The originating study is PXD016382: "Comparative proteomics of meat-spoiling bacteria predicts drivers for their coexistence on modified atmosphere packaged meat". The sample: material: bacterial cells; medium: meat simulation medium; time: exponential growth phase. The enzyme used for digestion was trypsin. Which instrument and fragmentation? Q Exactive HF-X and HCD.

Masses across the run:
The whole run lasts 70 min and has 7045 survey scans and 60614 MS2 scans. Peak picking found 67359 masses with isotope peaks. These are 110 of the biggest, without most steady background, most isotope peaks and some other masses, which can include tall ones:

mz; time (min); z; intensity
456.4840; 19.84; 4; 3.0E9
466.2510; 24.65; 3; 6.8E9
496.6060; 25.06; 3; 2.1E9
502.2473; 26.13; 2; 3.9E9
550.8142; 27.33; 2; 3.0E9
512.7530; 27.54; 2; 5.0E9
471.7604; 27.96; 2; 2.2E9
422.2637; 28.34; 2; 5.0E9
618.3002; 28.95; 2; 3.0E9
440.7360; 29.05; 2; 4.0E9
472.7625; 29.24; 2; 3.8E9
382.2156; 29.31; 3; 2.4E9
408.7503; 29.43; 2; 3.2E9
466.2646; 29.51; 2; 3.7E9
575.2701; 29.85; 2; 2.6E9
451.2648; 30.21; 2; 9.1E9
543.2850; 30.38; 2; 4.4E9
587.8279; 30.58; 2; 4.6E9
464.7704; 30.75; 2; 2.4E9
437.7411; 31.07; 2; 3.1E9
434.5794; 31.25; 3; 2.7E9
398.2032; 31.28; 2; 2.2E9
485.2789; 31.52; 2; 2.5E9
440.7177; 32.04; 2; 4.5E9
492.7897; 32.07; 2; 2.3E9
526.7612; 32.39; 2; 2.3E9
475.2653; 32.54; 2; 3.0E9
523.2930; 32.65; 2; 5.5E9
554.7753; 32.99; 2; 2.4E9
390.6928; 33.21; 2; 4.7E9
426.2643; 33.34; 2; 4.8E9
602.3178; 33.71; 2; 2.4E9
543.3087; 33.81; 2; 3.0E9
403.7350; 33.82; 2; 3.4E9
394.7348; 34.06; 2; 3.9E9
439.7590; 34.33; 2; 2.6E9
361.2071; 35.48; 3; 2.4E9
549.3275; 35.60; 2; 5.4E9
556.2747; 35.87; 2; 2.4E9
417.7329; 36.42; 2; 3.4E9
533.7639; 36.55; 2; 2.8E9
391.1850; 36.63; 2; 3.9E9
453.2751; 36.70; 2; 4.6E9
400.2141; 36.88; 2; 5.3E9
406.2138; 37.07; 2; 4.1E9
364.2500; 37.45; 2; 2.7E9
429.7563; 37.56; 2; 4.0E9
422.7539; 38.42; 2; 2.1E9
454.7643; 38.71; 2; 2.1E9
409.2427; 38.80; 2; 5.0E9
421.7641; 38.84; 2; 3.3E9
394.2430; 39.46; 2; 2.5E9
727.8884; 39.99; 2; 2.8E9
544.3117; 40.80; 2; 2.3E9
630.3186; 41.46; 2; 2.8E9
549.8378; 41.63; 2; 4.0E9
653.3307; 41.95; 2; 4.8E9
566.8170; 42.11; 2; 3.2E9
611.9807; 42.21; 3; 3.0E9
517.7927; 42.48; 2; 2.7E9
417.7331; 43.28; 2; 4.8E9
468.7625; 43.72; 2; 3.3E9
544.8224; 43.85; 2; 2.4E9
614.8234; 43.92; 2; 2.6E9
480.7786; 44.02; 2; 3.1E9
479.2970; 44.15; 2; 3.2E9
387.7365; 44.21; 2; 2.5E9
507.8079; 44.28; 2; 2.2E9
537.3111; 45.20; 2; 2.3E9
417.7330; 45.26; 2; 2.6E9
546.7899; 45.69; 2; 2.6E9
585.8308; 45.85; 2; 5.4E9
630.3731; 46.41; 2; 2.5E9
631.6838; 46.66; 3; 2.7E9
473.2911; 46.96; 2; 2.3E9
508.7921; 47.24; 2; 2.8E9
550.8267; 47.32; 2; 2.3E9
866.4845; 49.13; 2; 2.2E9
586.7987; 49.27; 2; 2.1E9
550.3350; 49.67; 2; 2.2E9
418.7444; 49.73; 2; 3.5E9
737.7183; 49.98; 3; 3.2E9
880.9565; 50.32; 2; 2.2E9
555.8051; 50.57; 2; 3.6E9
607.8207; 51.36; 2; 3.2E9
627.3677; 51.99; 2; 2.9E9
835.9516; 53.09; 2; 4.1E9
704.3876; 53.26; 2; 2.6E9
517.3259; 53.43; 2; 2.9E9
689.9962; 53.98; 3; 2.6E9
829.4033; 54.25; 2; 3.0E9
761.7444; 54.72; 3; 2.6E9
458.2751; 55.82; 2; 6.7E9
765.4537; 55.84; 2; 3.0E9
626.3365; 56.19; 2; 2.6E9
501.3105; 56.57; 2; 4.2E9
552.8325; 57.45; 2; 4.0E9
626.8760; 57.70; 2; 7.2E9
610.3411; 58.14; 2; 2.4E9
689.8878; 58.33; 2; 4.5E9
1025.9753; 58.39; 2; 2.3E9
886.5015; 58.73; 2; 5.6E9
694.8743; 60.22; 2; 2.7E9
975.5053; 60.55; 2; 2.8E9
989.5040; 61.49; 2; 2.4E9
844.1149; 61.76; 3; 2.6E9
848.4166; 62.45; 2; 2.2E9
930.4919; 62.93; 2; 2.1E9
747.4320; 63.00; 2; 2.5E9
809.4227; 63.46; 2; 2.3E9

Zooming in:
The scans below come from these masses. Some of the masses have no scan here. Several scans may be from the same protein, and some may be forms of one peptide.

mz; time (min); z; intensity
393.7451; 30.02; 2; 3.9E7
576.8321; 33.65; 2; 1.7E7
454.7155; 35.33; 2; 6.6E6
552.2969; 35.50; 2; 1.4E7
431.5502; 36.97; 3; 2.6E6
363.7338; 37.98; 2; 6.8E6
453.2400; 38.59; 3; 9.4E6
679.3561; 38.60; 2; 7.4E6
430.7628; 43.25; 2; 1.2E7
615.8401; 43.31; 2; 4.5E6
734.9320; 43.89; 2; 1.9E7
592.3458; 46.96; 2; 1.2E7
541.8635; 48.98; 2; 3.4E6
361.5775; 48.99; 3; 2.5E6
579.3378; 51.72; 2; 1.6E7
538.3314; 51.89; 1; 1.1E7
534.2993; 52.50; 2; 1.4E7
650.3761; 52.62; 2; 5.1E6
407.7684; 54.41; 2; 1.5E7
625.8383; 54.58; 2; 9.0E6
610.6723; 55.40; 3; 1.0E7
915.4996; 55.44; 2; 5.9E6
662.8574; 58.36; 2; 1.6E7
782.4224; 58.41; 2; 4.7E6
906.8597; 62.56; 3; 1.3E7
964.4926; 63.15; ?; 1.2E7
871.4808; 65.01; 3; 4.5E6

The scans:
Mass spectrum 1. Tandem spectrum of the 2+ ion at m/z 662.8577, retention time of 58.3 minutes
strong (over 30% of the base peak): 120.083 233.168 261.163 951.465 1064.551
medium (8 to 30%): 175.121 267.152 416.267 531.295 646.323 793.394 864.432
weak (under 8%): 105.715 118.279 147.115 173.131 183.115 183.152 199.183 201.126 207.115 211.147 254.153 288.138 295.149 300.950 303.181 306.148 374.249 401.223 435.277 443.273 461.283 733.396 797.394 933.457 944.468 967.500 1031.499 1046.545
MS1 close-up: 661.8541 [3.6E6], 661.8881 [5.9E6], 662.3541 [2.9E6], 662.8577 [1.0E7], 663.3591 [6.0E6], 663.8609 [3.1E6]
Rank 1: FILSAFDDLQR (confidence 0.99)
Source protein: ATP-dependent helicase/deoxyribonuclease subunit B (rexB, A0ABM9V229)
Labelled peaks: 120.083 = Imm-F; 173.131 = internal-LS-28; 175.121 = y1; 183.115 = internal-LS-18; 201.126 = internal-LS; 233.168 = a2; 261.163 = b2; 288.138 = internal-SAF-18; 303.181 = y2; 306.148 = internal-SAF; 374.249 = b3; 416.267 = y3; 443.273 = b4-18; 461.283 = b4; 531.295 = y4; 646.323 = y5; 793.394 = y6; 864.432 = y7; 933.457 = y8-18; 951.465 = y8; 1046.545 = y9-18; 1064.551 = y9

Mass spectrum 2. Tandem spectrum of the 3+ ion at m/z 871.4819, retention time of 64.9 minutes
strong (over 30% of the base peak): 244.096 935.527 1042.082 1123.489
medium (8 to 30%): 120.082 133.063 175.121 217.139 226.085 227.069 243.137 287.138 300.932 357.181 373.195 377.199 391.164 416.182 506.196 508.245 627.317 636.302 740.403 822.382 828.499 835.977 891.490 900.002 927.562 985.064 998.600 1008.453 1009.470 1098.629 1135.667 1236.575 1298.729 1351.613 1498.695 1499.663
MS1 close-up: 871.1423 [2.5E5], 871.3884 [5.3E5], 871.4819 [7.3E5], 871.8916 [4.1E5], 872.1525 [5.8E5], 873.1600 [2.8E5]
Rank 1: ATNELNVAQTGTLYHAVLEAVLQR with an M+1 precursor (confidence 0.99)
Source protein: a variant or close relative of ATP-dependent helicase/deoxyribonuclease subunit B (rexB, A0ABM9V229)
Labelled peaks: 175.121 = y1; 287.138 = b3; 357.181 = internal-NEL; 416.182 = b4; 828.499 = y7; 835.977 = y15^2; 891.490 = y16-17^2; 900.002 = y16^2; 927.562 = y8; 935.527 = y17^2; 985.064 = y18^2; 998.600 = y9; 1042.082 = y19^2; 1098.629 = y20^2; 1135.667 = y10; 1298.729 = y11

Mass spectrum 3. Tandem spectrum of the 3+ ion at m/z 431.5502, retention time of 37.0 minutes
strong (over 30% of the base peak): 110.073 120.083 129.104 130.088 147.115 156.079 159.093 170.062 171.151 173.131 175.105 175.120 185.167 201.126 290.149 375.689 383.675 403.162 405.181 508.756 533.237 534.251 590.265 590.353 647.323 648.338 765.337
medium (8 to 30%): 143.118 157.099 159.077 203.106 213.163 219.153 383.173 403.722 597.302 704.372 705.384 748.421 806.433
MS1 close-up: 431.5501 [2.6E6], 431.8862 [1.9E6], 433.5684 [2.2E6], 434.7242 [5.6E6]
Rank 1: IDRFDIQDDR (confidence 0.99)
Source protein: ATP-dependent helicase/deoxyribonuclease subunit B (rexB, A0ABM9V229)
Labelled peaks: 120.083 = Imm-F; 175.120 = y1; 201.126 = a2; 290.149 = y2; 405.181 = y3; 533.237 = y4; 647.323 = b5

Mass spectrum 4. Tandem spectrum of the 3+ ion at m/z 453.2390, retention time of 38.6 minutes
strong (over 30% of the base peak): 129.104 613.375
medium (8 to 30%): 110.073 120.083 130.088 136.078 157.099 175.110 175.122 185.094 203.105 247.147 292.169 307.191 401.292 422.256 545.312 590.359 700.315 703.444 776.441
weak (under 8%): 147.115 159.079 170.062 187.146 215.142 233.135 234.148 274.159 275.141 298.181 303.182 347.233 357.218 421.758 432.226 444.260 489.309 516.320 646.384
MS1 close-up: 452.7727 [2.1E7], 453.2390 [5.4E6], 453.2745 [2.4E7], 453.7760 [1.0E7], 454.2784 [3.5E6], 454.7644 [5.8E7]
Rank 1: YHVDNAILEQR (confidence 0.90)
Source protein: ATP-dependent helicase/deoxyribonuclease subunit B (rexB, A0ABM9V229)
Labelled peaks: 110.073 = Imm-H; 136.078 = Imm-Y; 175.122 = y1; 303.182 = y2; 432.226 = y3; 545.312 = y4; 700.315 = b6
Probable co-eluting peptide: TTLTAAISK/2 at m/z 453.27, with 147.115 = y1; 203.105 = b2; 234.148 = y2; 347.233 = y3; 489.309 = y5; 590.359 = y6; 703.444 = y7

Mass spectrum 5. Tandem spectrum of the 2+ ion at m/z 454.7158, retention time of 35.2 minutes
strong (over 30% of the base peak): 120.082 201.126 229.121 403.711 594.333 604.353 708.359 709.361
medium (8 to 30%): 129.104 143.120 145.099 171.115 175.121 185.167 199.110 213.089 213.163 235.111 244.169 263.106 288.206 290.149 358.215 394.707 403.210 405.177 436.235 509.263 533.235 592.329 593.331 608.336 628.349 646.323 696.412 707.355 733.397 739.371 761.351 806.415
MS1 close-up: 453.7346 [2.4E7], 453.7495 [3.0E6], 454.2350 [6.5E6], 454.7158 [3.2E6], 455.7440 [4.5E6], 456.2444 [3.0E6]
Against scan 3, the neutral mass is about 384.21 Da lighter. Recurring here: scan 3's y1, y2, y3 and y4. Moved by the same mass: scan 3's b5 to 263.106 (b2 here).
Rank 1: FDIQDDR (confidence 0.99)
Source protein: ATP-dependent helicase/deoxyribonuclease subunit B (rexB, A0ABM9V229)
Labelled peaks: 120.082 = Imm-F; 175.121 = y1; 235.111 = a2; 263.106 = b2; 290.149 = y2; 405.177 = y3; 533.235 = y4; 646.323 = y5; 761.351 = y6

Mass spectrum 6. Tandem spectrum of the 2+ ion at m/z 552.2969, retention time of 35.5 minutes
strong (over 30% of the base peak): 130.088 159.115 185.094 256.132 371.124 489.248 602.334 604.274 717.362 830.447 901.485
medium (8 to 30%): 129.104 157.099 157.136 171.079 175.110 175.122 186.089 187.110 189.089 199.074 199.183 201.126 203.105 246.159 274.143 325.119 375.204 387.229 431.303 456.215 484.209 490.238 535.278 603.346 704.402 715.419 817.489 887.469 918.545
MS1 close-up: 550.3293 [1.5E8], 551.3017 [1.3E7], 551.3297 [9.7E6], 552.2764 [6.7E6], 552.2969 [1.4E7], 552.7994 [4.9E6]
Rank 1: TTALINDAER (confidence 0.99)
Source protein: ATP-dependent helicase/deoxyribonuclease subunit B (rexB, A0ABM9V229)
Labelled peaks: 175.110 = a2; 175.122 = y1; 185.094 = b2-18; 203.105 = b2; 256.132 = b3-18; 274.143 = b3; 375.204 = y3; 387.229 = b4; 604.274 = y5; 717.362 = y6; 830.447 = y7; 901.485 = y8

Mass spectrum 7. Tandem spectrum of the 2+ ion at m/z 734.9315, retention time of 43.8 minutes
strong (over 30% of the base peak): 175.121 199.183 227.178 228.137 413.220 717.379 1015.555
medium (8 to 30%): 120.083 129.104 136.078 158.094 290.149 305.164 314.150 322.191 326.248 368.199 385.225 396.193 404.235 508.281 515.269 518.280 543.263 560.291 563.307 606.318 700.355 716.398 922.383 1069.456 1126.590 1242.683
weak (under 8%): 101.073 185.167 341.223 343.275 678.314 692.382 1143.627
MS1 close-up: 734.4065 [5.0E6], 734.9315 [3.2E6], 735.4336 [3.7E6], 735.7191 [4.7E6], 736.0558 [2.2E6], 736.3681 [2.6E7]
Rank 1: LIVQPALQEAGTTK (confidence 0.90)
Source protein: ATP-dependent helicase/deoxyribonuclease subunit B (rexB, A0ABM9V229)
Labelled peaks: 101.073 = Imm-Q; 129.104 = y1-18; 199.183 = a2; 227.178 = b2; 326.248 = b3; 341.223 = internal-IVQ; 508.281 = y10^2; 563.307 = y11-18^2; 606.318 = y6; 1015.555 = y10; 1126.590 = y11-17; 1242.683 = y12

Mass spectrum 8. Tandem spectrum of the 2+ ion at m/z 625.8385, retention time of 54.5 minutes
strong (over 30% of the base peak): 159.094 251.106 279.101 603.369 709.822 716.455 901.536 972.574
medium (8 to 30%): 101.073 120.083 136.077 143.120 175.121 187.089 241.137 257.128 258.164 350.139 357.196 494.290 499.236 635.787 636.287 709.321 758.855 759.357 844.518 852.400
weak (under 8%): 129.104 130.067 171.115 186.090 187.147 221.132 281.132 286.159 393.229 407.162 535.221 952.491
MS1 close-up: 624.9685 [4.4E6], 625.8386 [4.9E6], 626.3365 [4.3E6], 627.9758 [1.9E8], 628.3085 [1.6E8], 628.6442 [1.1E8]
Rank 1: DYAGQLPIFAR (confidence 0.99)
Source protein: ATP-dependent helicase/deoxyribonuclease subunit B (rexB, A0ABM9V229)
Labelled peaks: 101.073 = Imm-Q; 120.083 = Imm-F; 136.077 = Imm-Y; 175.121 = y1; 186.090 = internal-GQ; 251.106 = a2; 257.128 = internal-AGQ; 279.101 = b2; 350.139 = b3; 393.229 = y3; 407.162 = b4; 535.221 = b5; 603.369 = y5; 716.455 = y6; 844.518 = y7; 901.536 = y8; 972.574 = y9

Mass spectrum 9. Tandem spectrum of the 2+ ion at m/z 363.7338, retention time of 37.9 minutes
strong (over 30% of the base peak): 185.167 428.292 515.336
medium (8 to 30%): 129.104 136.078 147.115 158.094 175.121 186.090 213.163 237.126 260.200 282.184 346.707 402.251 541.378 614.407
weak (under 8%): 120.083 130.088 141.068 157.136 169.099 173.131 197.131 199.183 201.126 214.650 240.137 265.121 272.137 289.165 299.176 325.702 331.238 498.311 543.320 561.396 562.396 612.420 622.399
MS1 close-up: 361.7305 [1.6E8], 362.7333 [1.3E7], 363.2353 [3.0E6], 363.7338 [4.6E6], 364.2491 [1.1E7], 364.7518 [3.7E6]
Rank 1: NALPALK (confidence 0.99)
Source protein: ATP-dependent helicase/deoxyribonuclease subunit B (rexB, A0ABM9V229)
Labelled peaks: 129.104 = y1-18; 130.088 = y1-17; 147.115 = y1; 158.094 = a2; 186.090 = b2; 214.650 = y4^2; 260.200 = y2; 282.184 = internal-ALP; 299.176 = b3; 331.238 = y3; 428.292 = y4; 541.378 = y5; 612.420 = y6

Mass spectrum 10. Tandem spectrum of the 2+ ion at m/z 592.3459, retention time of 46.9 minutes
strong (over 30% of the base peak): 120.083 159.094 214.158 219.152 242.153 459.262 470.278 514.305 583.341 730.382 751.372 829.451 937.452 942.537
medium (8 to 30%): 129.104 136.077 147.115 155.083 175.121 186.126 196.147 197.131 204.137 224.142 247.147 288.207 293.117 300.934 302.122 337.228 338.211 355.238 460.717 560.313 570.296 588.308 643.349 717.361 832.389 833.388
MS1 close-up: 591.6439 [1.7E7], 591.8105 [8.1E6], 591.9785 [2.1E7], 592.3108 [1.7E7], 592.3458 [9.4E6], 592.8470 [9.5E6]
Rank 1: QLLVSEPELR (confidence 0.99)
Source protein: ATP-dependent helicase/deoxyribonuclease subunit B (rexB, A0ABM9V229)
Labelled peaks: 175.121 = y1; 214.158 = a2; 224.142 = b2-18; 242.153 = b2; 288.207 = y2; 337.228 = b3-18; 338.211 = b3-17; 355.238 = b3; 514.305 = y4; 583.341 = prec-18^2; 643.349 = y5; 730.382 = y6; 829.451 = y7; 942.537 = y8

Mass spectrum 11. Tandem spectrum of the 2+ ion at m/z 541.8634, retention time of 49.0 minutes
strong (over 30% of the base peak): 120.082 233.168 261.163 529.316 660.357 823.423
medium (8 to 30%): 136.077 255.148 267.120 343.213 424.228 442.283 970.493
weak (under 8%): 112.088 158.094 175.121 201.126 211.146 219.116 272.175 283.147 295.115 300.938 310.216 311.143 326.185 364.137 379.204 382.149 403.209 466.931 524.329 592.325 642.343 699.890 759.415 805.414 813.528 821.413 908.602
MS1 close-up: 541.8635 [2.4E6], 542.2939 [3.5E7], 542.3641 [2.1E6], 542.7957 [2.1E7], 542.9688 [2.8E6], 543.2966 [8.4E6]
Rank 1: LRDILILAR (confidence 0.85)
Source protein: ATP-dependent helicase/deoxyribonuclease subunit B (rexB, A0ABM9V229)
Labelled peaks: 112.088 = Imm-R-17; 158.094 = y1-17; 175.121 = y1; 813.528 = y7; 908.602 = b8

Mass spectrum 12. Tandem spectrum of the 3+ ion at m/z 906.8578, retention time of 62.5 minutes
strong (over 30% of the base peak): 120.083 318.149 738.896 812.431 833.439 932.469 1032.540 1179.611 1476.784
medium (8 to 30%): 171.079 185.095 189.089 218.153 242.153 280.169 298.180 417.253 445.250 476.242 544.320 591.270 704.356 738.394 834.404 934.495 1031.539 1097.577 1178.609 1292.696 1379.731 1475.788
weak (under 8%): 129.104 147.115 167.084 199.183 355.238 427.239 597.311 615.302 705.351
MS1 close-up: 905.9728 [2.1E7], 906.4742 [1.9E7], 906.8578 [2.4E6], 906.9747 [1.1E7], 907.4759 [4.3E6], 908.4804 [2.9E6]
Rank 1: ILAGLFPLKPTAASLQYTPYGDILR (confidence 0.60)
Source protein: ATP-dependent helicase/deoxyribonuclease subunit B (rexB, A0ABM9V229), if the peptide is right
Labelled peaks: 120.083 = Imm-F; 199.183 = a2; 355.238 = b4; 704.356 = y12-18^2; 833.439 = y7; 934.495 = y8; 1097.577 = y9

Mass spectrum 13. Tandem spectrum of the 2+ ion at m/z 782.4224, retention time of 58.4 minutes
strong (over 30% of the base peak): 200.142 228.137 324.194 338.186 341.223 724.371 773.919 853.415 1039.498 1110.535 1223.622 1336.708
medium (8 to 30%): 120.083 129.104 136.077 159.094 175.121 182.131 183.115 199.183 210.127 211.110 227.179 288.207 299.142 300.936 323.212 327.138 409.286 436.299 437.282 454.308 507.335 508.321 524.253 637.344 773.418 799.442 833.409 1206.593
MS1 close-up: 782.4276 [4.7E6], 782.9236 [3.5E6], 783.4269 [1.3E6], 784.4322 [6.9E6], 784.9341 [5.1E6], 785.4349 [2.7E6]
Rank 1: QVLLAWESLGEYR (confidence 0.99)
Source protein: ATP-dependent helicase/deoxyribonuclease subunit B (rexB, A0ABM9V229)
Labelled peaks: 136.077 = Imm-Y; 159.094 = Imm-W; 175.121 = y1; 199.183 = internal-LL-28; 200.142 = a2; 210.127 = b2-18; 211.110 = b2-17; 227.179 = internal-LL; 228.137 = b2; 323.212 = b3-18; 324.194 = b3-17; 338.186 = y2; 341.223 = b3; 436.299 = b4-18; 437.282 = b4-17; 454.308 = b4; 507.335 = b5-18; 508.321 = b5-17; 524.253 = y4; 637.344 = y5; 724.371 = y6; 773.418 = prec-18^2; 773.919 = prec-18^2 iso1; 853.415 = y7; 1039.498 = y8; 1110.535 = y9; 1206.593 = y10-17; 1223.622 = y10; 1336.708 = y11

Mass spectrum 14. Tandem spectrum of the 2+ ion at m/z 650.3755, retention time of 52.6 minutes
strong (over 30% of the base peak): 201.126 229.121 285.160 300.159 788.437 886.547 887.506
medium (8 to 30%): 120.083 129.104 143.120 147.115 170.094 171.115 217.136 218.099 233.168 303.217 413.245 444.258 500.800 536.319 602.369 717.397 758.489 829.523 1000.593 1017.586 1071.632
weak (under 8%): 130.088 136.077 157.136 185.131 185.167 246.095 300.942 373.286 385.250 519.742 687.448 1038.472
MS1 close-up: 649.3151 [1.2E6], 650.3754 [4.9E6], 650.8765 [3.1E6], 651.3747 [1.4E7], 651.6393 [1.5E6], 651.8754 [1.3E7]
Rank 1: DLAIVADALDRK (confidence 0.99)
Source protein: ATP-dependent helicase/deoxyribonuclease subunit B (rexB, A0ABM9V229)
Labelled peaks: 129.104 = y1-18; 130.088 = y1-17; 147.115 = y1; 157.136 = internal-LA-28; 185.131 = internal-LA; 201.126 = a2; 229.121 = b2; 300.159 = b3; 303.217 = y2; 385.250 = a4; 413.245 = b4; 444.258 = y8^2; 500.800 = y9^2; 536.319 = y10^2; 602.369 = y5; 717.397 = y6; 788.437 = y7; 887.506 = y8; 1000.593 = y9; 1071.632 = y10
Probable co-eluting peptide: GINMGAANSILIK/2 at m/z 651.37, with 171.115 = b2; 285.160 = b3; 373.286 = y3; 687.448 = y6; 758.489 = y7; 829.523 = y8; 886.547 = y9; 1017.586 = y10

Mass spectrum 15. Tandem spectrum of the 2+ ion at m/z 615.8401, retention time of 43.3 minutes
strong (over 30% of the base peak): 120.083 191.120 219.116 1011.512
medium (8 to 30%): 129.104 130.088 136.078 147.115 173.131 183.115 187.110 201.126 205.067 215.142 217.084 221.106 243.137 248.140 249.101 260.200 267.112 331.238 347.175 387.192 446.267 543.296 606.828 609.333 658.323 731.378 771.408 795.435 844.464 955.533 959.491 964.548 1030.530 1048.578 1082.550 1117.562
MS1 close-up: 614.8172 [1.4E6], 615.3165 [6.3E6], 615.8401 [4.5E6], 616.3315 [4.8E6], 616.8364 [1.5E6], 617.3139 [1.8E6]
Rank 1: QFAIIN[Deamidated]GQNPK (confidence 0.98)
Source protein: ATP-dependent helicase/deoxyribonuclease subunit B (rexB, A0ABM9V229)
Labelled peaks: 120.083 = Imm-F; 129.104 = y1-18; 130.088 = y1-17; 147.115 = y1; 248.140 = a2; 347.175 = b3; 543.296 = y5; 606.828 = prec-18^2; 658.323 = y6; 771.408 = y7; 955.533 = y9

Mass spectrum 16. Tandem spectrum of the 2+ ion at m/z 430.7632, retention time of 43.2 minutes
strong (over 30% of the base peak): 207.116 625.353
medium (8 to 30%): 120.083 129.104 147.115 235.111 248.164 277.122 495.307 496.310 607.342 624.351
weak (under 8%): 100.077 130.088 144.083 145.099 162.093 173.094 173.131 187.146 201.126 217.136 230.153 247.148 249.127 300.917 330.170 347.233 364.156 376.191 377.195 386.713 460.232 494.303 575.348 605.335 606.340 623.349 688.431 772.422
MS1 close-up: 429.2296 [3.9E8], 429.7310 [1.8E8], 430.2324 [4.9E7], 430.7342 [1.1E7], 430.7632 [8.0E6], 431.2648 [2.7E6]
Rank 1: ATLSELVK (confidence 0.50)
Source protein: ATP-dependent helicase/deoxyribonuclease subunit B (rexB, A0ABM9V229), if the peptide is right
Labelled peaks: 129.104 = y1-18; 130.088 = y1-17; 145.099 = a2; 147.115 = y1; 173.094 = b2; 575.348 = y5; 688.431 = y6

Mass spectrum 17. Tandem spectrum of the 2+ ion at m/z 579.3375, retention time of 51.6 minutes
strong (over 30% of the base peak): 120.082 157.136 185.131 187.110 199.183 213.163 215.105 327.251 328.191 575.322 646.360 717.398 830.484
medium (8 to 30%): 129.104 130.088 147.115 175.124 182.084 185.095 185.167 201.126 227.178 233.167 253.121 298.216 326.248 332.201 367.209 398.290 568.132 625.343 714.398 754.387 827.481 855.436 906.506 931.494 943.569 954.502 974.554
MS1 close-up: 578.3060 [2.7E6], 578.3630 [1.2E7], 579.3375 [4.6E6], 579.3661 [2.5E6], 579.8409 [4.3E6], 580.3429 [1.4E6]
Rank 1: DVLLAAGELTR (confidence 0.99)
Source protein: ATP-dependent helicase/deoxyribonuclease subunit B (rexB, A0ABM9V229)
Labelled peaks: 175.124 = y1; 187.110 = a2; 215.105 = b2; 298.216 = internal-LLA; 326.248 = internal-VLL; 328.191 = b3; 575.322 = y5; 646.360 = y6; 717.398 = y7; 830.484 = y8; 943.569 = y9

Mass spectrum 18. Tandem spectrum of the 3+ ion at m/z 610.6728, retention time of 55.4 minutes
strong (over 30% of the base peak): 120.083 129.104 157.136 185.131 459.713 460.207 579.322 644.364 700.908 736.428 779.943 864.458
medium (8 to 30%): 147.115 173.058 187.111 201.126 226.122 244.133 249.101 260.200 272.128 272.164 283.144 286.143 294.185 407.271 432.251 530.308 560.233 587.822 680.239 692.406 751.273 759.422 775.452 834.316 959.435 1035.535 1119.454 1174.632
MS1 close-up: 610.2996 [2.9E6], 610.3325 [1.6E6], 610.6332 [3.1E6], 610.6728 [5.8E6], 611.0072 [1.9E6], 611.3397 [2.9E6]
Rank 1: GDVSALLDGQVRPDIFK (confidence 0.99)
Source protein: ATP-dependent helicase/deoxyribonuclease subunit B (rexB, A0ABM9V229)
Labelled peaks: 120.083 = Imm-F; 129.104 = y1-18; 147.115 = y1; 173.058 = b2; 244.133 = a3; 272.128 = b3; 272.164 = internal-SAL; 286.143 = internal-LDG; 294.185 = y2; 407.271 = y3; 530.308 = y9^2; 587.822 = y10^2; 644.364 = y11^2; 700.908 = y12^2; 736.428 = y13^2; 775.452 = y6; 779.943 = y14^2; 1174.632 = y10

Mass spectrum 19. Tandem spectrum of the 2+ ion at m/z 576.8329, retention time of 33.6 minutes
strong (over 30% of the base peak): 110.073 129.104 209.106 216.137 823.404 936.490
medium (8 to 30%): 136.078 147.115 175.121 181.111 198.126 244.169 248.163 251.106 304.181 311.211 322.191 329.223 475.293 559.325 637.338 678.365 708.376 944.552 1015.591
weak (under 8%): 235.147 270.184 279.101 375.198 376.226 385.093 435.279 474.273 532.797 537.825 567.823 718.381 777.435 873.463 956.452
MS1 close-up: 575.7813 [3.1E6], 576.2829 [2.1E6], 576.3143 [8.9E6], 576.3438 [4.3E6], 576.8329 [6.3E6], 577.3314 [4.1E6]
Rank 1: HALLQDVQTK (confidence 0.99)
Source protein: ATP-dependent helicase/deoxyribonuclease subunit B (rexB, A0ABM9V229)
Labelled peaks: 110.073 = Imm-H; 129.104 = y1-18; 147.115 = y1; 181.111 = a2; 209.106 = b2; 248.163 = y2; 304.181 = b3-18; 322.191 = b3; 376.226 = y3; 435.279 = b4; 475.293 = y4; 567.823 = prec-18^2; 678.365 = b6; 718.381 = y6; 777.435 = b7; 944.552 = y8; 1015.591 = y9

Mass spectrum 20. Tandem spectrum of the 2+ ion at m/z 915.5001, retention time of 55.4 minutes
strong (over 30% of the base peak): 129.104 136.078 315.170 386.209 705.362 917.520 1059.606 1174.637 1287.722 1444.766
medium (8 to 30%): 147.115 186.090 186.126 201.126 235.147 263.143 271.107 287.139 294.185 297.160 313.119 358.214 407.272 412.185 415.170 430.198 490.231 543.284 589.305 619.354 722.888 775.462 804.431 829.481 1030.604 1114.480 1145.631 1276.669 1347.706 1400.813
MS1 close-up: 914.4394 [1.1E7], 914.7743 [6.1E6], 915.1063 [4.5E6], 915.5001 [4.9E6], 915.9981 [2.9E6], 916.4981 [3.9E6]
The same neutral mass as scan 18, in a different charge state and at about the same time. Shared peaks include that scan's y1, y2, y3, y6 and y10.
Rank 1: GDVSALLDGQVRPDIFK (confidence 0.99)
Source protein: ATP-dependent helicase/deoxyribonuclease subunit B (rexB, A0ABM9V229)
Labelled peaks: 129.104 = y1-18; 147.115 = y1; 294.185 = y2; 407.272 = y3; 412.185 = b5-18; 430.198 = b5; 543.284 = b6; 619.354 = y5; 775.462 = y6; 829.481 = y15^2; 1059.606 = y9; 1174.637 = y10; 1287.722 = y11; 1400.813 = y12
Probable co-eluting peptide: VTNAPAMDILVSSNLER/2 at m/z 915.49, with 201.126 = b2; 315.170 = b3; 386.209 = b4; 705.362 = y6; 804.431 = y7; 917.520 = y8; 1030.604 = y9; 1145.631 = y10; 1276.669 = y11; 1347.706 = y12; 1444.766 = y13

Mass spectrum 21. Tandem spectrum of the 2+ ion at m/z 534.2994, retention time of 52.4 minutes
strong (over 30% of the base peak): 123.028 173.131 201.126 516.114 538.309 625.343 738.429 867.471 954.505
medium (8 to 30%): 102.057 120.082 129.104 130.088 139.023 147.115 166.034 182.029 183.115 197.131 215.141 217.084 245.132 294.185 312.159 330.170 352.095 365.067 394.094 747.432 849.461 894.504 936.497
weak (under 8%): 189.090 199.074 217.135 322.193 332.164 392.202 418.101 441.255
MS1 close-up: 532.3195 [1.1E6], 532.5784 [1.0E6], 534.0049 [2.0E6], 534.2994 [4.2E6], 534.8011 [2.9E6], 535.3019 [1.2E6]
Rank 1: ISEISPFFK (confidence 0.99)
Source protein: ATP-dependent helicase/deoxyribonuclease subunit B (rexB, A0ABM9V229)
Labelled peaks: 102.057 = Imm-E; 120.082 = Imm-F; 129.104 = y1-18; 130.088 = y1-17; 147.115 = y1; 173.131 = a2; 183.115 = b2-18; 189.090 = internal-SE-28; 199.074 = internal-SE-18; 201.126 = b2; 217.084 = internal-SE; 217.135 = internal-PF-28; 245.132 = internal-PF; 294.185 = y2; 312.159 = b3-18; 330.170 = b3; 332.164 = internal-SPF; 392.202 = internal-PFF; 441.255 = y3; 538.309 = y4; 625.343 = y5; 738.429 = y6; 849.461 = y7-18; 867.471 = y7; 936.497 = y8-18; 954.505 = y8

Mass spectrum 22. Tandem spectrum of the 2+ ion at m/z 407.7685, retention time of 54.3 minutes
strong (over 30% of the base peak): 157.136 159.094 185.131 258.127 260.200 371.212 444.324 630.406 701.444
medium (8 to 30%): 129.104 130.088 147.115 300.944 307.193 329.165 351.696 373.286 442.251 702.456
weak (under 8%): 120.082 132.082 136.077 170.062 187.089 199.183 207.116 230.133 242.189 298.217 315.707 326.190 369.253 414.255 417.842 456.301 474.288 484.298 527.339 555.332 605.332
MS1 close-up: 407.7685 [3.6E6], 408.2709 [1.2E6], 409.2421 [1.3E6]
Rank 1: LAWALLK (confidence 0.99)
Source protein: ATP-dependent helicase/deoxyribonuclease subunit B (rexB, A0ABM9V229)
Labelled peaks: 129.104 = y1-18; 130.088 = y1-17; 147.115 = y1; 157.136 = a2; 159.094 = Imm-W; 185.131 = b2; 230.133 = internal-AW-28; 242.189 = y2-18; 258.127 = internal-AW; 260.200 = y2; 298.217 = internal-ALL; 307.193 = y5-17^2; 315.707 = y5^2; 329.165 = internal-AWA; 371.212 = b3; 373.286 = y3; 414.255 = a4; 442.251 = b4; 444.324 = y4; 484.298 = internal-WALL; 527.339 = a5; 555.332 = b5; 630.406 = y5; 701.444 = y6

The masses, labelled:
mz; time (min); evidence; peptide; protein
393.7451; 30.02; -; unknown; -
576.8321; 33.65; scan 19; HALLQDVQTK; rexB
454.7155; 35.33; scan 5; FDIQDDR; rexB
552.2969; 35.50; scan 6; TTALINDAER; rexB
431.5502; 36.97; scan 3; IDRFDIQDDR; rexB
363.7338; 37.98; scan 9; NALPALK; rexB
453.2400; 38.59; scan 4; YHVDNAILEQR; rexB
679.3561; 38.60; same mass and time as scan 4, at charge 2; YHVDNAILEQR; rexB
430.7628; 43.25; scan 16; ATLSELVK (uncertain); rexB, if the peptide is right
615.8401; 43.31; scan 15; QFAIIN[Deamidated]GQNPK; rexB
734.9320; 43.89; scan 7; LIVQPALQEAGTTK; rexB
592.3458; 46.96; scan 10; QLLVSEPELR; rexB
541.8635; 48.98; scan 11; LRDILILAR; rexB
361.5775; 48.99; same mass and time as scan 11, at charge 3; LRDILILAR; rexB
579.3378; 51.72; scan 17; DVLLAAGELTR; rexB
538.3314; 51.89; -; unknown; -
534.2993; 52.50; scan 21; ISEISPFFK; rexB
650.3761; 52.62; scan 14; DLAIVADALDRK; rexB
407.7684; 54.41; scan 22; LAWALLK; rexB
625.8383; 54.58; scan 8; DYAGQLPIFAR; rexB
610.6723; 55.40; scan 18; GDVSALLDGQVRPDIFK; rexB
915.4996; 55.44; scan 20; GDVSALLDGQVRPDIFK; rexB
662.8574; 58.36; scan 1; FILSAFDDLQR; rexB
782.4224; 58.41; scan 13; QVLLAWESLGEYR; rexB
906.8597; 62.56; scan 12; ILAGLFPLKPTAASLQYTPYGDILR (uncertain); rexB, if the peptide is right
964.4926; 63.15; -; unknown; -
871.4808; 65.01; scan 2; ATNELNVAQTGTLYHAVLEAVLQR with an M+1 precursor; a variant or close relative of rexB

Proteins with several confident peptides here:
- Scans 1, 2, 3, 4, 5, 6, 7, 8, 9, 10, 11, 13, 14, 15, 17, 18, 19, 20, 21 and 22: 19 peptides of ATP-dependent helicase/deoxyribonuclease subunit B (rexB, A0ABM9V229) or of its close relatives. Scans 12 and 16 may belong here too.